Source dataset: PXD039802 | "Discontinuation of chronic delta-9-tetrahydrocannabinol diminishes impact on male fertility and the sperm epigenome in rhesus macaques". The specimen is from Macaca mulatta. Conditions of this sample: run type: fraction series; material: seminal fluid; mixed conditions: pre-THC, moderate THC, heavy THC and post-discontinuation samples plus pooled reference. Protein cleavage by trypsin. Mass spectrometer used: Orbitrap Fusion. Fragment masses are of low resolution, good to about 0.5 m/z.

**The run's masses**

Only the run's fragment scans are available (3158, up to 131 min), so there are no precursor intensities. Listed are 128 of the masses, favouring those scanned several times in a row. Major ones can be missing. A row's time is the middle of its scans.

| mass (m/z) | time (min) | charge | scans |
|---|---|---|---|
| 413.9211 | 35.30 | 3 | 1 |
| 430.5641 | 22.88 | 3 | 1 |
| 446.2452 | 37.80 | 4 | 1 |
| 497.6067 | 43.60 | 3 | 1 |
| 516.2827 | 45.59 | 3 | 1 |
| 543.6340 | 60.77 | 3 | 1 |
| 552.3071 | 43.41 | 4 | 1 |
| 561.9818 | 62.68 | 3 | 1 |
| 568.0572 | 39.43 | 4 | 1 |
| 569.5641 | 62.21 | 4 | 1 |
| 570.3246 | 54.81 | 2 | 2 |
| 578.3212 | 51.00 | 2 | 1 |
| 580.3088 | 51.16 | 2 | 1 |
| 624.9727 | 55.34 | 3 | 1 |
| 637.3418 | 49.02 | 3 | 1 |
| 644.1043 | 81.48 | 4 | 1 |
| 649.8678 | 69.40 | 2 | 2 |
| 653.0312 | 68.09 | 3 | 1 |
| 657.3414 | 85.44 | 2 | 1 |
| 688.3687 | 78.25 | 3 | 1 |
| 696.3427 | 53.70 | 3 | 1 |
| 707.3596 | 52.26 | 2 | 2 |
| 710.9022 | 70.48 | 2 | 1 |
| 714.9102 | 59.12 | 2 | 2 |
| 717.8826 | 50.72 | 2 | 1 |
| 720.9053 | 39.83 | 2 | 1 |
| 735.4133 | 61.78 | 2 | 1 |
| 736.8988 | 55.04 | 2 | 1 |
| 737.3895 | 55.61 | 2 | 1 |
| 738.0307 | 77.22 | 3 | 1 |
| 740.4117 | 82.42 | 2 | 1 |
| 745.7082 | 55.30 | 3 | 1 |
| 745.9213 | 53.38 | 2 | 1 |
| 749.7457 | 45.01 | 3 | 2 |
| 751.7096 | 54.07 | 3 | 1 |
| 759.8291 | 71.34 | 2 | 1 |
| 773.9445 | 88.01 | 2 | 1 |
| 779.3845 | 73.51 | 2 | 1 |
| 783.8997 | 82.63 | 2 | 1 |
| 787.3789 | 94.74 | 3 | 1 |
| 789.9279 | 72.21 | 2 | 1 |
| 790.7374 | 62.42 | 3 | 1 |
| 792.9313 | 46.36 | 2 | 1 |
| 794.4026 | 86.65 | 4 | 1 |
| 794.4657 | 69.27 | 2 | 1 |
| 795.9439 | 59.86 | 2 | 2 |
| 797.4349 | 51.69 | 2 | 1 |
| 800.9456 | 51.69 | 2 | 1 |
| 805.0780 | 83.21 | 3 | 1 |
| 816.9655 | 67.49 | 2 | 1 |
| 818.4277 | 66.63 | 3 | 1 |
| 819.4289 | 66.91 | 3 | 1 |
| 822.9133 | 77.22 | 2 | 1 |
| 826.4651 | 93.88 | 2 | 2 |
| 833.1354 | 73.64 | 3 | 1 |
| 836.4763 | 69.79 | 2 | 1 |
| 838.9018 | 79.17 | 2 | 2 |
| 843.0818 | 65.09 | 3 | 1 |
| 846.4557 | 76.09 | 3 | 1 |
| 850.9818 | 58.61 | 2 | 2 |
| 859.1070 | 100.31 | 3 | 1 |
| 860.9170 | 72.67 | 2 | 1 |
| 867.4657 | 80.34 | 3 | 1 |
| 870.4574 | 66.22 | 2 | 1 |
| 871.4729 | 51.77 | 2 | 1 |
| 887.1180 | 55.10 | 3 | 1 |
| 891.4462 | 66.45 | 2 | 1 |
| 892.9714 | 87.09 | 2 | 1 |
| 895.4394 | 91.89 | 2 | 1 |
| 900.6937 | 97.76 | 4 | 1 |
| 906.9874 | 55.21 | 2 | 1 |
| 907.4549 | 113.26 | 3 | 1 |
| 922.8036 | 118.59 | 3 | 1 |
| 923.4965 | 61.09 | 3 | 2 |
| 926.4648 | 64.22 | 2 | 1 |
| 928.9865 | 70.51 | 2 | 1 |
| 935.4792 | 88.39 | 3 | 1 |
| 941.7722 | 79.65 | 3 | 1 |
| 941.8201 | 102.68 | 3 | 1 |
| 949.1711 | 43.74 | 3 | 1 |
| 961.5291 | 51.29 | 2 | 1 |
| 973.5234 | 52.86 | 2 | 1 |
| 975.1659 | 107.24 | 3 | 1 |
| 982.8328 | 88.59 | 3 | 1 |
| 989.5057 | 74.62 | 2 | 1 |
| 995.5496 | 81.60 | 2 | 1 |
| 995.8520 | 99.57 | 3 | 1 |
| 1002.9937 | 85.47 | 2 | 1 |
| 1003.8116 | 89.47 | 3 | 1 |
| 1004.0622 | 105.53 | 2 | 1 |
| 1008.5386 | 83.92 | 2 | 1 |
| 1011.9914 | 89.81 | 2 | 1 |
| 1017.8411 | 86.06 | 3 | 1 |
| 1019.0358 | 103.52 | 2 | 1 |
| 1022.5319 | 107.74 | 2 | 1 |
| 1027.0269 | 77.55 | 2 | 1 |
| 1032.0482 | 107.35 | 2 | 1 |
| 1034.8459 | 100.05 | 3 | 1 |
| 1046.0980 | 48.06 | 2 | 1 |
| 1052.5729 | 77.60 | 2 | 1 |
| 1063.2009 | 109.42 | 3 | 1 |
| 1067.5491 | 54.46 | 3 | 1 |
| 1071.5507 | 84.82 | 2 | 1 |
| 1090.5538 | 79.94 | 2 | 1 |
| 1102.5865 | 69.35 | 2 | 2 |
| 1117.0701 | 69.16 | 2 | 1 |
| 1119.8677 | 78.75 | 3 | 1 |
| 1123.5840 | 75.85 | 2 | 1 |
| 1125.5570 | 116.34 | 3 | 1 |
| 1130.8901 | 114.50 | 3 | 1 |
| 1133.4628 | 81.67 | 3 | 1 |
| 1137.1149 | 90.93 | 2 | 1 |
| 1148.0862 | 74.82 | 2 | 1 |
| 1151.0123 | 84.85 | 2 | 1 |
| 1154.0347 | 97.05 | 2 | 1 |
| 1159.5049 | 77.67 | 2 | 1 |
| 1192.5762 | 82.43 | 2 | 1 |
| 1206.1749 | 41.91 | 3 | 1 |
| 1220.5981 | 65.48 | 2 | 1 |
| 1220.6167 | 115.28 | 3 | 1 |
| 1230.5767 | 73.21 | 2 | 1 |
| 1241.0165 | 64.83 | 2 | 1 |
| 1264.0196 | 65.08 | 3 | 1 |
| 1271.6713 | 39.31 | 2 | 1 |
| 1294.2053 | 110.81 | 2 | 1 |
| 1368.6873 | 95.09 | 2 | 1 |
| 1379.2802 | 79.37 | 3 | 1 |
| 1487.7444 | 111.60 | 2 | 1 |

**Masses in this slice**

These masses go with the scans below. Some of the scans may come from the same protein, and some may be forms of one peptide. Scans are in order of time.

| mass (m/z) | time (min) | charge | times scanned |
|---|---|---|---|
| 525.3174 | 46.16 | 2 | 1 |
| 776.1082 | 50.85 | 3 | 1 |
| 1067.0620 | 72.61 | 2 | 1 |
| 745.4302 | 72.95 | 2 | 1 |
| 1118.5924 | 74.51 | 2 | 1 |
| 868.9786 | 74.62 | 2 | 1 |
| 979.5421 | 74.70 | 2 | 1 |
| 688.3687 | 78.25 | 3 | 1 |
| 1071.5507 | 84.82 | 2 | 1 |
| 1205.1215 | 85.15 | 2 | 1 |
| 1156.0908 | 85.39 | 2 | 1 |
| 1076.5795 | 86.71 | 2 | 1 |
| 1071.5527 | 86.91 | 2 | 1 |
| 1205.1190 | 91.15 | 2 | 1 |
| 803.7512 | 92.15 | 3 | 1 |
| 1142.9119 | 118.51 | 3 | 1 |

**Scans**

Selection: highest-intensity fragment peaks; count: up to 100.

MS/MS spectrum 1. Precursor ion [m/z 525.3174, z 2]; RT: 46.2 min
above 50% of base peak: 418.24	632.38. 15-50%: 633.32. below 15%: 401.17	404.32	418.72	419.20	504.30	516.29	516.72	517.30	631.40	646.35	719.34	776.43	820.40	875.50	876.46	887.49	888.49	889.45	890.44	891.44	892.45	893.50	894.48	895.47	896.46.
Peak labels:
y4: 418.24
y6: 646.35
b1: 404.32
b3: 632.38
b5: 776.43
b6: 875.50
b3 M+1: 633.32
b6 M+1: 876.46
Leading candidate: [TMTpro]-VLDSGVR [0.99]
From: Polymeric immunoglobulin receptor (PIGR, F6WY82)

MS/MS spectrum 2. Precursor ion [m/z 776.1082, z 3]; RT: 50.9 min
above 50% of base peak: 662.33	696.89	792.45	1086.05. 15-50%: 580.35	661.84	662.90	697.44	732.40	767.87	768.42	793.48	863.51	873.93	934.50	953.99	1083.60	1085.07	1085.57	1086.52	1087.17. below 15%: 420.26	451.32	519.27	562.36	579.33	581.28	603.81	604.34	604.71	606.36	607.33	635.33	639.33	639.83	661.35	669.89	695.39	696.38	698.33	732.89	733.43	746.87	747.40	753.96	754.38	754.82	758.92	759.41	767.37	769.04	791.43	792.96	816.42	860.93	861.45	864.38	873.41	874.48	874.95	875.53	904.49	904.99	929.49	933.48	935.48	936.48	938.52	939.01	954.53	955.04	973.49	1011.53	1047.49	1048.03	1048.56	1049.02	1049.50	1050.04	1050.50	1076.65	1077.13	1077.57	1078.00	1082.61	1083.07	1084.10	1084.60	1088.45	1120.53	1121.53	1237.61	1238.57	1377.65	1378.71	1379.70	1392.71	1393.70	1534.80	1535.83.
Peak labels:
y1: 451.32
y2: 580.35
y3: 695.39
y4: 792.45
y5: 863.51
y6: 934.50
y7: 1049.50
y8: 1120.53
y11²⁺: 860.93
y12²⁺: 904.49
y13²⁺: 953.99
b1: 420.26
b2: 519.27
b3: 606.36
b7²⁺: 639.33
b8: 1392.71
b8²⁺: 696.89
b9²⁺: 732.40
b10²⁺: 767.87
b12²⁺: 873.93
b13²⁺: 938.52
y2-H2O: 562.36
b6²⁺ or y12³⁺: 603.81
y2 M+1: 581.28
b3 M+1: 607.33
y5 M+1: 864.38
y6 M+1: 935.48
y8 M+1: 1121.53
b8 M+1: 1393.70
Leading candidate: [TMTpro]-DVSPAK[TMTpro]ADAAPDEK[TMTpro] [0.99]
From: Polymeric immunoglobulin receptor (PIGR, F6WY82)

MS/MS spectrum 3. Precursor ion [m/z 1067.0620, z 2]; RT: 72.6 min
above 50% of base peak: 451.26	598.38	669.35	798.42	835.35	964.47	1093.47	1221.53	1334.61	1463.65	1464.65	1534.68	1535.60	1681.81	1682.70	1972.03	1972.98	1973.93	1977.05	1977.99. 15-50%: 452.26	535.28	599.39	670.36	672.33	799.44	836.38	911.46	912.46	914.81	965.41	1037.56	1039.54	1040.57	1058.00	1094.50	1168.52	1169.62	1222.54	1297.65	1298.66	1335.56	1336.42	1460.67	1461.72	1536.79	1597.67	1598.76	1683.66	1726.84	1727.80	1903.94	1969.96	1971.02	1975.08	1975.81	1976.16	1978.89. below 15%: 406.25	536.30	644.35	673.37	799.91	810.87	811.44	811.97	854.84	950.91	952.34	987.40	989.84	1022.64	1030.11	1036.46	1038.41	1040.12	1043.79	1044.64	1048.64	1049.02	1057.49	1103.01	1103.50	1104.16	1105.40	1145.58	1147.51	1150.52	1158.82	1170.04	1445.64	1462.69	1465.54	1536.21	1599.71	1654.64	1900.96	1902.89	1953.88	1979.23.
Peak labels:
y1: 451.26
y2: 598.38
y3: 669.35
y4: 798.42
y5: 911.46
y6: 1039.54
y7: 1168.52
y8: 1297.65
y9: 1460.67
y10: 1597.67
y11: 1726.84
b1: 406.25
b2: 535.28
b3: 672.33
b4: 835.35
b5: 964.47
b6: 1093.47
b7: 1221.53
b8: 1334.61
b9: 1463.65
b10: 1534.68
b11: 1681.81
b9-H2O: 1445.64
a3: 644.35
prec-H2O²⁺: 1057.49
y1 M+1: 452.26
b2 M+1: 536.30
y2 M+1: 599.39
y3 M+1: 670.36
b3 M+1: 673.37
y4 M+1: 799.44
b4 M+1: 836.38
y5 M+1: 912.46
b5 M+1: 965.41
b6 M+1: 1094.50
y7 M+1: 1169.62
b7 M+1: 1222.54
y8 M+1: 1298.66
b8 M+1: 1335.56
b9 M+1: 1464.65
b10 M+1: 1535.60
y10 M+1: 1598.76
b11 M+1: 1682.70
y11 M+1: 1727.80
Leading candidate: [TMTpro]-TEHYEEQIEAFK[TMTpro] with an M+1 precursor [0.99]
From: Complement component C9 (C9, F7GRY2)

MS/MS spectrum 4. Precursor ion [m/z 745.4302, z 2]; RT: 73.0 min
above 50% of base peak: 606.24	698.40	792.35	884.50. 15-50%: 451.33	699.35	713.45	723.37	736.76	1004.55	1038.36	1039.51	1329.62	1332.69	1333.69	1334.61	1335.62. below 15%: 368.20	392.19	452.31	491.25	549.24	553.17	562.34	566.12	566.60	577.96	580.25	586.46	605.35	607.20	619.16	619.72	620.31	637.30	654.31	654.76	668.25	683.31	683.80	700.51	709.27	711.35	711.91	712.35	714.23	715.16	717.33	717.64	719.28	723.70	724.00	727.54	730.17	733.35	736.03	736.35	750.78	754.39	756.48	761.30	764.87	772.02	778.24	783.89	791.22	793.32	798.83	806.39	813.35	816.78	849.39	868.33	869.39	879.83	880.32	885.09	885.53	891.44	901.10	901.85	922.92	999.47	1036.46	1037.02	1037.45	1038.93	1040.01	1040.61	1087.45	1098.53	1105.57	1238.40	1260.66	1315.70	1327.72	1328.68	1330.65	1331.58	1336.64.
Peak labels:
y6: 698.40
y7: 813.35
y8: 884.50
y9: 999.47
y10: 1098.53
b1: 392.19
b2: 491.25
b3: 606.24
b5: 792.35
b6: 891.44
b7: 1004.55
b8: 1105.57
b10: 1315.70
y3-NH3: 368.20
b8-H2O: 1087.45
b3 M+1: 607.20
y6 M+1: 699.35
b5 M+1: 793.32
Leading candidate: [TMTpro]-SVDADVLTPIR [0.99]
From: Podocan (EGK_00776, G7MH64)

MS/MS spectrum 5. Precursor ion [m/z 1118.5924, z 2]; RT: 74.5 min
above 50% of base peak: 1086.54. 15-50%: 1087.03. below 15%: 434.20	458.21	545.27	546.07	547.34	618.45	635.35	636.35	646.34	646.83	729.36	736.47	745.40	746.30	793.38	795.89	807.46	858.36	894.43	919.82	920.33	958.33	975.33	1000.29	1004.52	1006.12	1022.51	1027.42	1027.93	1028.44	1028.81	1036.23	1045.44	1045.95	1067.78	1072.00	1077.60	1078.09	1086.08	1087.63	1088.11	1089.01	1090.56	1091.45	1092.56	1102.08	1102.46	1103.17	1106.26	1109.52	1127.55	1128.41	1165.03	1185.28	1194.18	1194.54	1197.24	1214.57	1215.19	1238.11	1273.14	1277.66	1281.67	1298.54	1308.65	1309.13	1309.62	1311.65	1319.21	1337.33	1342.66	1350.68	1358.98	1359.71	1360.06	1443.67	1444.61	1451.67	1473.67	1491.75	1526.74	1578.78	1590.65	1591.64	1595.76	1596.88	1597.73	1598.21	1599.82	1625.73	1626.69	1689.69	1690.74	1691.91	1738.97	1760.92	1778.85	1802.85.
Peak labels:
y4: 458.21
y5: 545.27
y7: 745.40
y8: 858.36
y11: 1127.55
y12: 1214.57
y14: 1443.67
y15: 1590.65
y16: 1689.69
y17: 1802.85
b1: 434.20
b2: 547.34
b3: 646.34
b4: 793.38
b6: 1022.51
b13: 1691.91
b14: 1778.85
b7-H2O: 1091.45
b11-H2O: 1473.67
a3: 618.45
a10: 1350.68
y5 M+1: 546.07
y7 M+1: 746.30
y11 M+1: 1128.41
y14 M+1: 1444.61
y15 M+1: 1591.64
y16 M+1: 1690.74
Leading candidate: [TMTpro]-EIVM[Oxidation]TQSPATLSLSPGER [0.99]
From: Ig-like domain-containing protein (LOC106993071, F7G0V7)

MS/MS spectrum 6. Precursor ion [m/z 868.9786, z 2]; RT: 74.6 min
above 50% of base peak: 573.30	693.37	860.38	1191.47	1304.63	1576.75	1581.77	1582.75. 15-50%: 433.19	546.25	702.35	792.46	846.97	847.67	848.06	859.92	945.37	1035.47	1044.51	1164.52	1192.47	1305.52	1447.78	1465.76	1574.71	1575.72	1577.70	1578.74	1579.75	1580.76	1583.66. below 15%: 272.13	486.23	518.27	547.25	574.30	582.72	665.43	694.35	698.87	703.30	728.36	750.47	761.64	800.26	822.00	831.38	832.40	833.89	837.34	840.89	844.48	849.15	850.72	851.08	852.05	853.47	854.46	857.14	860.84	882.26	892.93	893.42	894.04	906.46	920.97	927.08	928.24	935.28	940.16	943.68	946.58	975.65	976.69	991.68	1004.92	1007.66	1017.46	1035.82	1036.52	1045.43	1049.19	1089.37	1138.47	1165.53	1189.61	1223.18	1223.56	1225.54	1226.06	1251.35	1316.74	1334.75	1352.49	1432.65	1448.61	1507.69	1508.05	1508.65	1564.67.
Peak labels:
y2: 272.13
y4: 486.23
y5: 573.30
y6: 702.35
y7: 831.38
y8: 945.37
y9: 1044.51
y10: 1191.47
y11: 1304.63
b1: 433.19
b2: 546.25
b3: 693.37
b4: 792.46
b5: 906.46
b6: 1035.47
b7: 1164.52
b9: 1352.49
b10: 1465.76
b6-H2O: 1017.46
b9-H2O: 1334.75
a2: 518.27
a3: 665.43
a8: 1223.56
prec-H2O²⁺: 860.38
b2 M+1: 547.25
y5 M+1: 574.30
b3 M+1: 694.35
y6 M+1: 703.30
y9 M+1: 1045.43
b7 M+1: 1165.53
y10 M+1: 1192.47
y11 M+1: 1305.52
Leading candidate: [TMTpro]-QLFVNEESTIPR [0.99]
From: Polymeric immunoglobulin receptor (PIGR, F6WY82)

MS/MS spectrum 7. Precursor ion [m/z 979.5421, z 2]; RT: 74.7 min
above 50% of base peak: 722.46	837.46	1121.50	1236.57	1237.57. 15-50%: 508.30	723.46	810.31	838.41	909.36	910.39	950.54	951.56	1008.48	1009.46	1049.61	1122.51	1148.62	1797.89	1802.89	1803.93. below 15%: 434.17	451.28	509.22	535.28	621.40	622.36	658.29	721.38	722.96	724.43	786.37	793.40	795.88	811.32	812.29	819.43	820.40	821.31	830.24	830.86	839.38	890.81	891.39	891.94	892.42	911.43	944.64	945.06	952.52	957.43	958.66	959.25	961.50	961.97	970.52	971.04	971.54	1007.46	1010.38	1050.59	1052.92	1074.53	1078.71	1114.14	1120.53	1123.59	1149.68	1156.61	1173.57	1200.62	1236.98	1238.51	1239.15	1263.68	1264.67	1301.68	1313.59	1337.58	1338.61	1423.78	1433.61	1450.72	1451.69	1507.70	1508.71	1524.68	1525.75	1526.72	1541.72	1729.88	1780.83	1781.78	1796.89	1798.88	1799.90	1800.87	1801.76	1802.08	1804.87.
Peak labels:
y1: 451.28
y2: 508.30
y3: 621.40
y4: 722.46
y5: 837.46
y6: 950.54
y7: 1049.61
y8: 1148.62
y9: 1263.68
y10: 1423.78
y11: 1524.68
b1: 434.17
b2: 535.28
b4: 810.31
b5: 909.36
b6: 1008.48
b7: 1121.50
b8: 1236.57
b9: 1337.58
b10: 1450.72
b11: 1507.70
y5-H2O: 819.43
y5-NH3: 820.40
b5-H2O: 891.39
b10-NH3: 1433.61
prec-H2O²⁺: 970.52
y2 M+1: 509.22
y3 M+1: 622.36
b4 M+1: 811.32
y5-NH3 M+1: 821.31
y5 M+1: 838.41
b5 M+1: 910.39
y6 M+1: 951.56
b6 M+1: 1009.46
y7 M+1: 1050.59
b7 M+1: 1122.51
y8 M+1: 1149.68
y9 M+1: 1264.67
b9 M+1: 1338.61
b10 M+1: 1451.69
b11 M+1: 1508.71
y11 M+1: 1525.75
Leading candidate: [TMTpro]-ETC[Carbamidomethyl]DVVIN[Deamidated]TLGK[TMTpro] [0.99]
From: Polymeric immunoglobulin receptor (PIGR, F6WY82)

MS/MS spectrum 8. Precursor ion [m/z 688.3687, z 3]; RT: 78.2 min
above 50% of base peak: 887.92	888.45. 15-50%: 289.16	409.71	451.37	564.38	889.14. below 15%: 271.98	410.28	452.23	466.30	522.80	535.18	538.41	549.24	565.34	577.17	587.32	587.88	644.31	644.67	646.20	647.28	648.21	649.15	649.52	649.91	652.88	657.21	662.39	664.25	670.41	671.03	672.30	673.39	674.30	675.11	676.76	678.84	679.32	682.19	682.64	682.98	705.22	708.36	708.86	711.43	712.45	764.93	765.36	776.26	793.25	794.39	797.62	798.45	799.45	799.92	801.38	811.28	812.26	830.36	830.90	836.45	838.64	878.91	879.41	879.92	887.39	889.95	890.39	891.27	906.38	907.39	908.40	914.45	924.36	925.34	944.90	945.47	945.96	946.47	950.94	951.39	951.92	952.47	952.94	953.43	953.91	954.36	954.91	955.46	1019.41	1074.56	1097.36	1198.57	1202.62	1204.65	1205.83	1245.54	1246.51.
Peak labels:
y2: 289.16
y4: 535.18
y5: 648.21
y6: 776.26
y8: 1019.41
y10: 1245.54
b4²⁺: 409.71
b7²⁺: 587.32
b9²⁺: 708.36
b10²⁺: 764.93
b12²⁺: 887.92
b13²⁺: 945.47
b12-NH3²⁺ or b12-H2O²⁺: 879.41
y5 M+1: 649.15
y10 M+1: 1246.51
Leading candidate: [TMTpro]-IREDILENQLMDNR [0.99]
From: Glutathione S-transferase (GSTM5, F6WWX7)

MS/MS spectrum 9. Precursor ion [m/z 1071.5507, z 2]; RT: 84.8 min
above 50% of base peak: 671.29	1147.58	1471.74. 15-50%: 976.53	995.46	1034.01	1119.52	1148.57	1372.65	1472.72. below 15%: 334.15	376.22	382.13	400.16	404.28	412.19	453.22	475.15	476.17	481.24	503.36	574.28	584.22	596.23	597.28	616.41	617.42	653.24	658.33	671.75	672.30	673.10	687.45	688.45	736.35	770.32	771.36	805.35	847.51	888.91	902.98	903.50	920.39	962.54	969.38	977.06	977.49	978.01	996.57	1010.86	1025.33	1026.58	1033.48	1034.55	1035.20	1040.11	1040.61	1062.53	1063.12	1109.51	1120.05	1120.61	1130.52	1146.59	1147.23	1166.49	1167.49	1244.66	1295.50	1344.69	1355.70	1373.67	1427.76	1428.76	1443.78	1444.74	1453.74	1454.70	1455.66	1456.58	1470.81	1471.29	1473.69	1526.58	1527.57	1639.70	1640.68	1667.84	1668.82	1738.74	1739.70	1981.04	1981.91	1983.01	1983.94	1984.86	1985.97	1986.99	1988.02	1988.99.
Peak labels:
y4: 475.15
y6: 671.29
y7: 770.32
y9: 995.46
y11: 1166.49
y12: 1295.50
y13: 1455.66
y14: 1526.58
y15: 1639.70
y16: 1738.74
b1: 404.28
b2: 503.36
b3: 616.41
b4: 687.45
b5: 847.51
b6: 976.53
b7: 1033.48
b8: 1147.58
b9: 1244.66
b10: 1372.65
b11: 1471.74
b13: 1667.84
b14²⁺: 902.98
b16²⁺: 1034.01
y6-H2O: 653.24
b10-NH3: 1355.70
b11-H2O: 1453.74
b11-NH3: 1454.70
a1: 376.22
a8: 1119.52
a11: 1443.78
y4 M+1: 476.17
b3 M+1: 617.42
b4 M+1: 688.45
y7 M+1: 771.36
y9 M+1: 996.57
b8 M+1: 1148.57
y11 M+1: 1167.49
b10 M+1: 1373.67
y13 M+1: 1456.58
b11 M+1: 1472.72
y14 M+1: 1527.57
y15 M+1: 1640.68
b13 M+1: 1668.82
y16 M+1: 1739.70
Leading candidate: [TMTpro]-VVIAC[Carbamidomethyl]EGNPQVPVHFDG [0.99]
From: Ribonuclease 4 (RAB1, W0UVA6)

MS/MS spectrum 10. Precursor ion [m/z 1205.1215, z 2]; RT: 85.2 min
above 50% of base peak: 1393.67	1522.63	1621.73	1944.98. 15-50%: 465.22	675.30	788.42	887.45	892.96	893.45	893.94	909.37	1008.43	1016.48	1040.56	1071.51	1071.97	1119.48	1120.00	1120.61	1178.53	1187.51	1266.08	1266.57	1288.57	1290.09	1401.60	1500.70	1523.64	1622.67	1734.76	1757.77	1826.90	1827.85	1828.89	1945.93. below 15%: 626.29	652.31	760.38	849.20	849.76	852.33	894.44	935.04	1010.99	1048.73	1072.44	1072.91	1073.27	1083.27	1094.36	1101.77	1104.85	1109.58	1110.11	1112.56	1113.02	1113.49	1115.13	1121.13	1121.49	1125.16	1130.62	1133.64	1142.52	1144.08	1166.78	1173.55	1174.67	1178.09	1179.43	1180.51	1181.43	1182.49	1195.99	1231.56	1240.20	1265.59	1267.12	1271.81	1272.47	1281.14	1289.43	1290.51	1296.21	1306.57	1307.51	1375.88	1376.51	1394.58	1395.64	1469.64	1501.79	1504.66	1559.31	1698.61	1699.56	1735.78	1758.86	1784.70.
Peak labels:
y5: 652.31
y7: 909.37
y8: 1008.43
y9: 1121.49
y10: 1178.53
y11: 1306.57
y12: 1393.67
y13: 1522.63
y14: 1621.73
y15: 1734.76
y17: 1944.98
b1: 465.22
b3: 675.30
b4: 788.42
b5: 887.45
b6: 1016.48
b8: 1231.56
b10: 1401.60
b11: 1500.70
b13: 1757.77
y13-H2O: 1504.66
a4: 760.38
b9 or y11-H2O: 1288.57
prec-H2O²⁺: 1195.99
y10 M+1: 1179.43
y12 M+1: 1394.58
b11 M+1: 1501.79
y13 M+1: 1523.64
y14 M+1: 1622.67
y15 M+1: 1735.78
b13 M+1: 1758.86
y17 M+1: 1945.93
Leading candidate: [TMTpro]-C[Carbamidomethyl]PLLVESQGLVQEQYEGR [0.99]
From: Polymeric immunoglobulin receptor (PIGR, F6WY82)

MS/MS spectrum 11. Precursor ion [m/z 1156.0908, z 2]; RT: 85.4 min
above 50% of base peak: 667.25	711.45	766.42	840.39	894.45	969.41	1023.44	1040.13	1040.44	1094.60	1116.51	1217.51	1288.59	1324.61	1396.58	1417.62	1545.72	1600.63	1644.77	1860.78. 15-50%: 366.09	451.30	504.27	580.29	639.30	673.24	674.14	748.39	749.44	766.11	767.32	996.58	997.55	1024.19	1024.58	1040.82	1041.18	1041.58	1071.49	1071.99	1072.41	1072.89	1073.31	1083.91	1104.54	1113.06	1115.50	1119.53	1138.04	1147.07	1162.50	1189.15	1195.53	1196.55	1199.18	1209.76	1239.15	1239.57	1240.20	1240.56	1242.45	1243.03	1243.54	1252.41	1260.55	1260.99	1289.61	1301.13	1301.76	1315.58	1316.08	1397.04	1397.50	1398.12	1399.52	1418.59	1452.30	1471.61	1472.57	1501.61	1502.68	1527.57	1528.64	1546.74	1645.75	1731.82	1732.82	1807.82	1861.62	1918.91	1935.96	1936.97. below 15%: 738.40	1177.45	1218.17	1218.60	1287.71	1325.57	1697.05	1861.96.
Peak labels:
y1: 451.30
y2: 580.29
y3: 711.45
y4: 840.39
y5: 969.41
y6: 1116.51
y7: 1217.51
y8: 1288.59
y9: 1417.62
y10: 1545.72
y11: 1644.77
y12: 1807.82
y13: 1935.96
b2: 504.27
b3: 667.25
b4: 766.42
b5: 894.45
b6: 1023.44
b7: 1094.60
b8: 1195.53
b10: 1471.61
b11: 1600.63
b12: 1731.82
b13: 1860.78
b4-H2O: 748.39
b9-H2O: 1324.61
a3: 639.30
a4: 738.40
prec-H2O²⁺: 1147.07
b4 M+1: 767.32
b8 M+1: 1196.55
y8 M+1: 1289.61
y9 M+1: 1418.59
b10 M+1: 1472.57
y10 M+1: 1546.74
y11 M+1: 1645.75
b12 M+1: 1732.82
b13 M+1: 1861.62
y13 M+1: 1936.97
Leading candidate: [TMTpro]-AQYVQEATFEEMEK[TMTpro] [0.99]
From: Afamin (AFM, A0A5F7ZHW4)

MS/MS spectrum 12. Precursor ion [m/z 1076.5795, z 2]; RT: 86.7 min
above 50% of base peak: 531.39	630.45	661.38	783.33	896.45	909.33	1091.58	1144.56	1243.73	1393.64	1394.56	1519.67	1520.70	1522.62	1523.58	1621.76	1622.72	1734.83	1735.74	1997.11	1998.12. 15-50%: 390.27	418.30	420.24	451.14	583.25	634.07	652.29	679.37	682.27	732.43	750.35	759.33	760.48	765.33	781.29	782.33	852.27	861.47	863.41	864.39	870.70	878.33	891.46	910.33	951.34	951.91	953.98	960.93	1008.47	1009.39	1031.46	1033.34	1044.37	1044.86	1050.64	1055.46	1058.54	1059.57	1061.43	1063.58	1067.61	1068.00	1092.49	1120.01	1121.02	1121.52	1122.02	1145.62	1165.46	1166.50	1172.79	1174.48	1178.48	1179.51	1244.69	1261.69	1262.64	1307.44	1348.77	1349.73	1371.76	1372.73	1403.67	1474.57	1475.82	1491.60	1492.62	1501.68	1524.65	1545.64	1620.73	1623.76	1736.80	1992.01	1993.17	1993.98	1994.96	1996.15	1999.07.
Against scan 10, this peptide measures about 257.08 Da lighter. Recurring here: scan 10's y7, y8, y9, y10, y12, y13, y14 and y15. Shifted by that mass: scan 10's b3 to 418.30 (b1 here), b4 to 531.39 (b2 here), b5 to 630.45 (b3 here), b6 to 759.33 (b4 here), b10 to 1144.56 (b8 here).
Peak labels:
y5: 652.29
y6: 781.29
y7: 909.33
y8: 1008.47
y9: 1121.52
y10: 1178.48
y12: 1393.64
y13: 1522.62
y14: 1621.76
y15: 1734.83
b1: 418.30
b2: 531.39
b3: 630.45
b4: 759.33
b7: 1031.46
b8: 1144.56
b9: 1243.73
b10: 1371.76
y7-H2O: 891.46
a1: 390.27
prec-H2O²⁺: 1067.61
b4 M+1: 760.48
y7 M+1: 910.33
b8 M+1: 1145.62
y10 M+1: 1179.51
b9 M+1: 1244.69
b10 M+1: 1372.73
y12 M+1: 1394.56
y13 M+1: 1523.58
y15 M+1: 1735.74
Leading candidate: [TMTpro]-LLVESQGLVQEQYEGR [0.99]
From: Polymeric immunoglobulin receptor (PIGR, F6WY82)

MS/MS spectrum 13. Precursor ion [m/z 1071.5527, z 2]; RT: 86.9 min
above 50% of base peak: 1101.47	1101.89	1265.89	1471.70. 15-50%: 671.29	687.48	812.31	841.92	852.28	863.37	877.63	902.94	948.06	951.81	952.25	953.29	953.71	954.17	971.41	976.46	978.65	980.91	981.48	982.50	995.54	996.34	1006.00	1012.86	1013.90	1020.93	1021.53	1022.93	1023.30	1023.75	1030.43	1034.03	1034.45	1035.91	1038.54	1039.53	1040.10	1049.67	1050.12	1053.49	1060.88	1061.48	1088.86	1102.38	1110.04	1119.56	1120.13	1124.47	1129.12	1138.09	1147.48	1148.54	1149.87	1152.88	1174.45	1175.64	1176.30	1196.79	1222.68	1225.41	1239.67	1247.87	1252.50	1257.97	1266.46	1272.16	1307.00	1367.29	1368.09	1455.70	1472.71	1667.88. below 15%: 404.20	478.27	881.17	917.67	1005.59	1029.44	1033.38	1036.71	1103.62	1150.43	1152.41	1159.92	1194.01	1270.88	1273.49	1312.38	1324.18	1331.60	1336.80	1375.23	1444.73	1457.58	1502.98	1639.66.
The same precursor as scan 9, but 2 min later. The peaks in common include that scan's b8, b11, b13, b16²⁺, y6, y9, y13 and y15.
Peak labels:
y6: 671.29
y9: 995.54
y13: 1455.70
y15: 1639.66
b1: 404.20
b4: 687.48
b6: 976.46
b7: 1033.38
b8: 1147.48
b11: 1471.70
b13: 1667.88
b16²⁺: 1034.03
a7: 1005.59
b8 M+1: 1148.54
b11 M+1: 1472.71
Leading candidate: [TMTpro]-VVIAC[Carbamidomethyl]EGNPQVPVHFDG [0.99]
From: Ribonuclease 4 (RAB1, W0UVA6)

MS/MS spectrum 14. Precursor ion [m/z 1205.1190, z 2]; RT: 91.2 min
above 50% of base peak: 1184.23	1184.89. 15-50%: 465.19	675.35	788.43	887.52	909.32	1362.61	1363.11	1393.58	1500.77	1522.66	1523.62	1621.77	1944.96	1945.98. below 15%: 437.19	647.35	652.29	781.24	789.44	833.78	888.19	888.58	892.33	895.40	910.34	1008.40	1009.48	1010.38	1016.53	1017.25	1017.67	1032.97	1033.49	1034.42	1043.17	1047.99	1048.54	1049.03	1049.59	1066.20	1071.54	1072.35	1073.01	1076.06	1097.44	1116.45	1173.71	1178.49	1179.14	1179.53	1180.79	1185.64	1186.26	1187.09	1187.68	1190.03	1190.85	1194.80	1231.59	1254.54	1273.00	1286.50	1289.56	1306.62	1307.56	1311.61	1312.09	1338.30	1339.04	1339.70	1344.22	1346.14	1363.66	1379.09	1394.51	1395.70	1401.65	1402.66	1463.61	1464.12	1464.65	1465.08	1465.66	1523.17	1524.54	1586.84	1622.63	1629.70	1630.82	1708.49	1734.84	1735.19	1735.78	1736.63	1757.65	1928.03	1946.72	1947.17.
Same precursor as scan 10, but 6 min later. Shared peaks include that scan's y8, y10, y11, y12, y13, y14, y15 and y17.
Peak labels:
y5: 652.29
y6: 781.24
y7: 909.32
y8: 1008.40
y10: 1178.49
y11: 1306.62
y12: 1393.58
y13: 1522.66
y14: 1621.77
y15: 1734.84
y17: 1944.96
b1: 465.19
b3: 675.35
b4: 788.43
b5: 887.52
b6: 1016.53
b8: 1231.59
b10: 1401.65
b11: 1500.77
y7-NH3: 892.33
y11-NH3: 1289.56
a1: 437.19
a3: 647.35
b4 M+1: 789.44
y7 M+1: 910.34
y8 M+1: 1009.48
y11 M+1: 1307.56
y12 M+1: 1394.51
b10 M+1: 1402.66
y14 M+1: 1622.63
y17 M+1: 1945.98
Leading candidate: [TMTpro]-C[Carbamidomethyl]PLLVESQGLVQEQYEGR [0.99]
From: Polymeric immunoglobulin receptor (PIGR, F6WY82)

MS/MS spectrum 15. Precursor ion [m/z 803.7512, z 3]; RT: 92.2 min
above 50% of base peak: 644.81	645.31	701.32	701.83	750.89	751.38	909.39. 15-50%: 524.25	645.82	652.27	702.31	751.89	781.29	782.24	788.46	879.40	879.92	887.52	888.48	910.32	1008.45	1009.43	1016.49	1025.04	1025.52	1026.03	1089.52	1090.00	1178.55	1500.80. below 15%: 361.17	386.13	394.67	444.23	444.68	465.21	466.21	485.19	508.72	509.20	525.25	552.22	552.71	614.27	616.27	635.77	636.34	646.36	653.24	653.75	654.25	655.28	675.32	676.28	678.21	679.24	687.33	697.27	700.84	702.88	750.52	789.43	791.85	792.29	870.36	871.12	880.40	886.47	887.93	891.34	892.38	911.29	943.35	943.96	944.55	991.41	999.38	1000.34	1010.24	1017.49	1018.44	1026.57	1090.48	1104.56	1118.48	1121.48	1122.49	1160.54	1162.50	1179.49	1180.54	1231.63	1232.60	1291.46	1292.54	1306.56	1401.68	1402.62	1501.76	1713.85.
Same neutral mass as scan 10, at another charge, but 7 min later. The peaks in common include that scan's b10, b11, y5, y7, y8, y9, y10 and y11.
Peak labels:
y3: 361.17
y4: 524.25
y5: 652.27
y6: 781.29
y7: 909.39
y8: 1008.45
y9: 1121.48
y10: 1178.55
y11: 1306.56
y11²⁺: 653.75
y12²⁺: 697.27
b1: 465.21
b3: 675.32
b4: 788.46
b5: 887.52
b5²⁺: 444.23
b6: 1016.49
b6²⁺: 508.72
b8: 1231.63
b9²⁺: 644.81
b10: 1401.68
b10²⁺: 701.32
b11: 1500.80
b11²⁺: 750.89
b13²⁺: 879.92
b14²⁺: 943.96
b15²⁺: 1025.52
b16²⁺: 1089.52
y7-H2O: 891.34
y7-NH3: 892.38
y8-NH3: 991.41
y10-H2O: 1160.54
b9-H2O²⁺: 635.77
y9-H2O²⁺ or b7²⁺: 552.22
b1 M+1: 466.21
y4 M+1: 525.25
y5 M+1: 653.24
b3 M+1: 676.28
y6 M+1: 782.24
b4 M+1: 789.43
y7 M+1: 910.32
y8 M+1: 1009.43
b6 M+1: 1017.49
y9 M+1: 1122.49
y10 M+1: 1179.49
b8 M+1: 1232.60
b10 M+1: 1402.62
b11 M+1: 1501.76
Leading candidate: [TMTpro]-C[Carbamidomethyl]PLLVESQGLVQEQYEGR [0.99]
From: Polymeric immunoglobulin receptor (PIGR, F6WY82)

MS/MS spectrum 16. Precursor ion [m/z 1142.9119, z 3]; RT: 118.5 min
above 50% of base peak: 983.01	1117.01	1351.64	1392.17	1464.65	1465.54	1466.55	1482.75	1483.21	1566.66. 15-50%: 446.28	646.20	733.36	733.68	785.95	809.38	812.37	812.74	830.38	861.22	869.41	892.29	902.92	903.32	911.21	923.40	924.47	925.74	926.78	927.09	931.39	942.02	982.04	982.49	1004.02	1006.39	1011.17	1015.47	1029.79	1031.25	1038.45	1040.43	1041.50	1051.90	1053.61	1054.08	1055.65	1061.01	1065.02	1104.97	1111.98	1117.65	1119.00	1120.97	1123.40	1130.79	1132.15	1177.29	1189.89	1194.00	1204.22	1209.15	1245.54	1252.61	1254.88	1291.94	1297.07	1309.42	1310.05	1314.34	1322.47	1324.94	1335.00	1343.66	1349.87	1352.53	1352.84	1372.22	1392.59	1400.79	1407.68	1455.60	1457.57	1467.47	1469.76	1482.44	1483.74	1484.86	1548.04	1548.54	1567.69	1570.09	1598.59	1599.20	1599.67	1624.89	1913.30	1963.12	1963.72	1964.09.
Peak labels:
y4: 446.28
y6: 646.20
y7: 809.38
y13: 1464.65
y16²⁺: 902.92
y17²⁺: 931.39
y19²⁺: 1038.45
y22²⁺: 1209.15
b6: 923.40
b8: 1123.40
b10: 1351.64
b12: 1566.66
b14²⁺: 861.22
b15²⁺: 925.74
b16: 1963.12
b16²⁺: 982.04
b22²⁺: 1310.05
b27²⁺: 1598.59
b25-H2O²⁺: 1482.44
b9 or y23²⁺: 1252.61
b10 M+1: 1352.53
b12 M+1: 1567.69
Leading candidate: [TMTpro]-GLSFDVSLEVSQGPELPNDTEVYTVDVGR [0.90]
From: Polymeric immunoglobulin receptor (PIGR, F6WY82)

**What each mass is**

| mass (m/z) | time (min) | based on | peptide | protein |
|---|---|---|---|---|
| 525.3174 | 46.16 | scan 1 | [TMTpro]-VLDSGVR | PIGR |
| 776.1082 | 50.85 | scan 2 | [TMTpro]-DVSPAK[TMTpro]ADAAPDEK[TMTpro] | PIGR |
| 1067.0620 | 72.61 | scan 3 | [TMTpro]-TEHYEEQIEAFK[TMTpro] with an M+1 precursor | Complement component C9 (F7GRY2) |
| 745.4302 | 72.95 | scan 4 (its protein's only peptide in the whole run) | [TMTpro]-SVDADVLTPIR | Podocan (G7MH64) (rests on one peptide) |
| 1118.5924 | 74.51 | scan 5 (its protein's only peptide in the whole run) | [TMTpro]-EIVM[Oxidation]TQSPATLSLSPGER | Ig-like domain-containing protein (F7G0V7) (rests on one peptide) |
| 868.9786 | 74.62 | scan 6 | [TMTpro]-QLFVNEESTIPR | PIGR |
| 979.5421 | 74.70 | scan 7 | [TMTpro]-ETC[Carbamidomethyl]DVVIN[Deamidated]TLGK[TMTpro] | PIGR |
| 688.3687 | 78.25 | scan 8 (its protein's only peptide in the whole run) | [TMTpro]-IREDILENQLMDNR | GSTM5 (rests on one peptide) |
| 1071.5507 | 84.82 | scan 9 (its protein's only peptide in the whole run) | [TMTpro]-VVIAC[Carbamidomethyl]EGNPQVPVHFDG | RAB1 (rests on one peptide) |
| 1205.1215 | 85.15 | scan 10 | [TMTpro]-C[Carbamidomethyl]PLLVESQGLVQEQYEGR | PIGR |
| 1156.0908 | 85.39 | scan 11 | [TMTpro]-AQYVQEATFEEMEK[TMTpro] | AFM |
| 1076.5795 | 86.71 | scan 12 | [TMTpro]-LLVESQGLVQEQYEGR | PIGR |
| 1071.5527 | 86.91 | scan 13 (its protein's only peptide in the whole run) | [TMTpro]-VVIAC[Carbamidomethyl]EGNPQVPVHFDG | RAB1 (rests on one peptide) |
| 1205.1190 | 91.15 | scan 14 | [TMTpro]-C[Carbamidomethyl]PLLVESQGLVQEQYEGR | PIGR |
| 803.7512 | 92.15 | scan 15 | [TMTpro]-C[Carbamidomethyl]PLLVESQGLVQEQYEGR | PIGR |
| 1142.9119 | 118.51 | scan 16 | [TMTpro]-GLSFDVSLEVSQGPELPNDTEVYTVDVGR | PIGR |

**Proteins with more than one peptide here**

- Scans 1, 2, 6, 7, 10, 12, 14, 15 and 16: 7 peptides of Polymeric immunoglobulin receptor (PIGR, F6WY82). These scans cover residues 118-146, 277-288, 343-354, 395-412 and 572-592 of its 764 residues.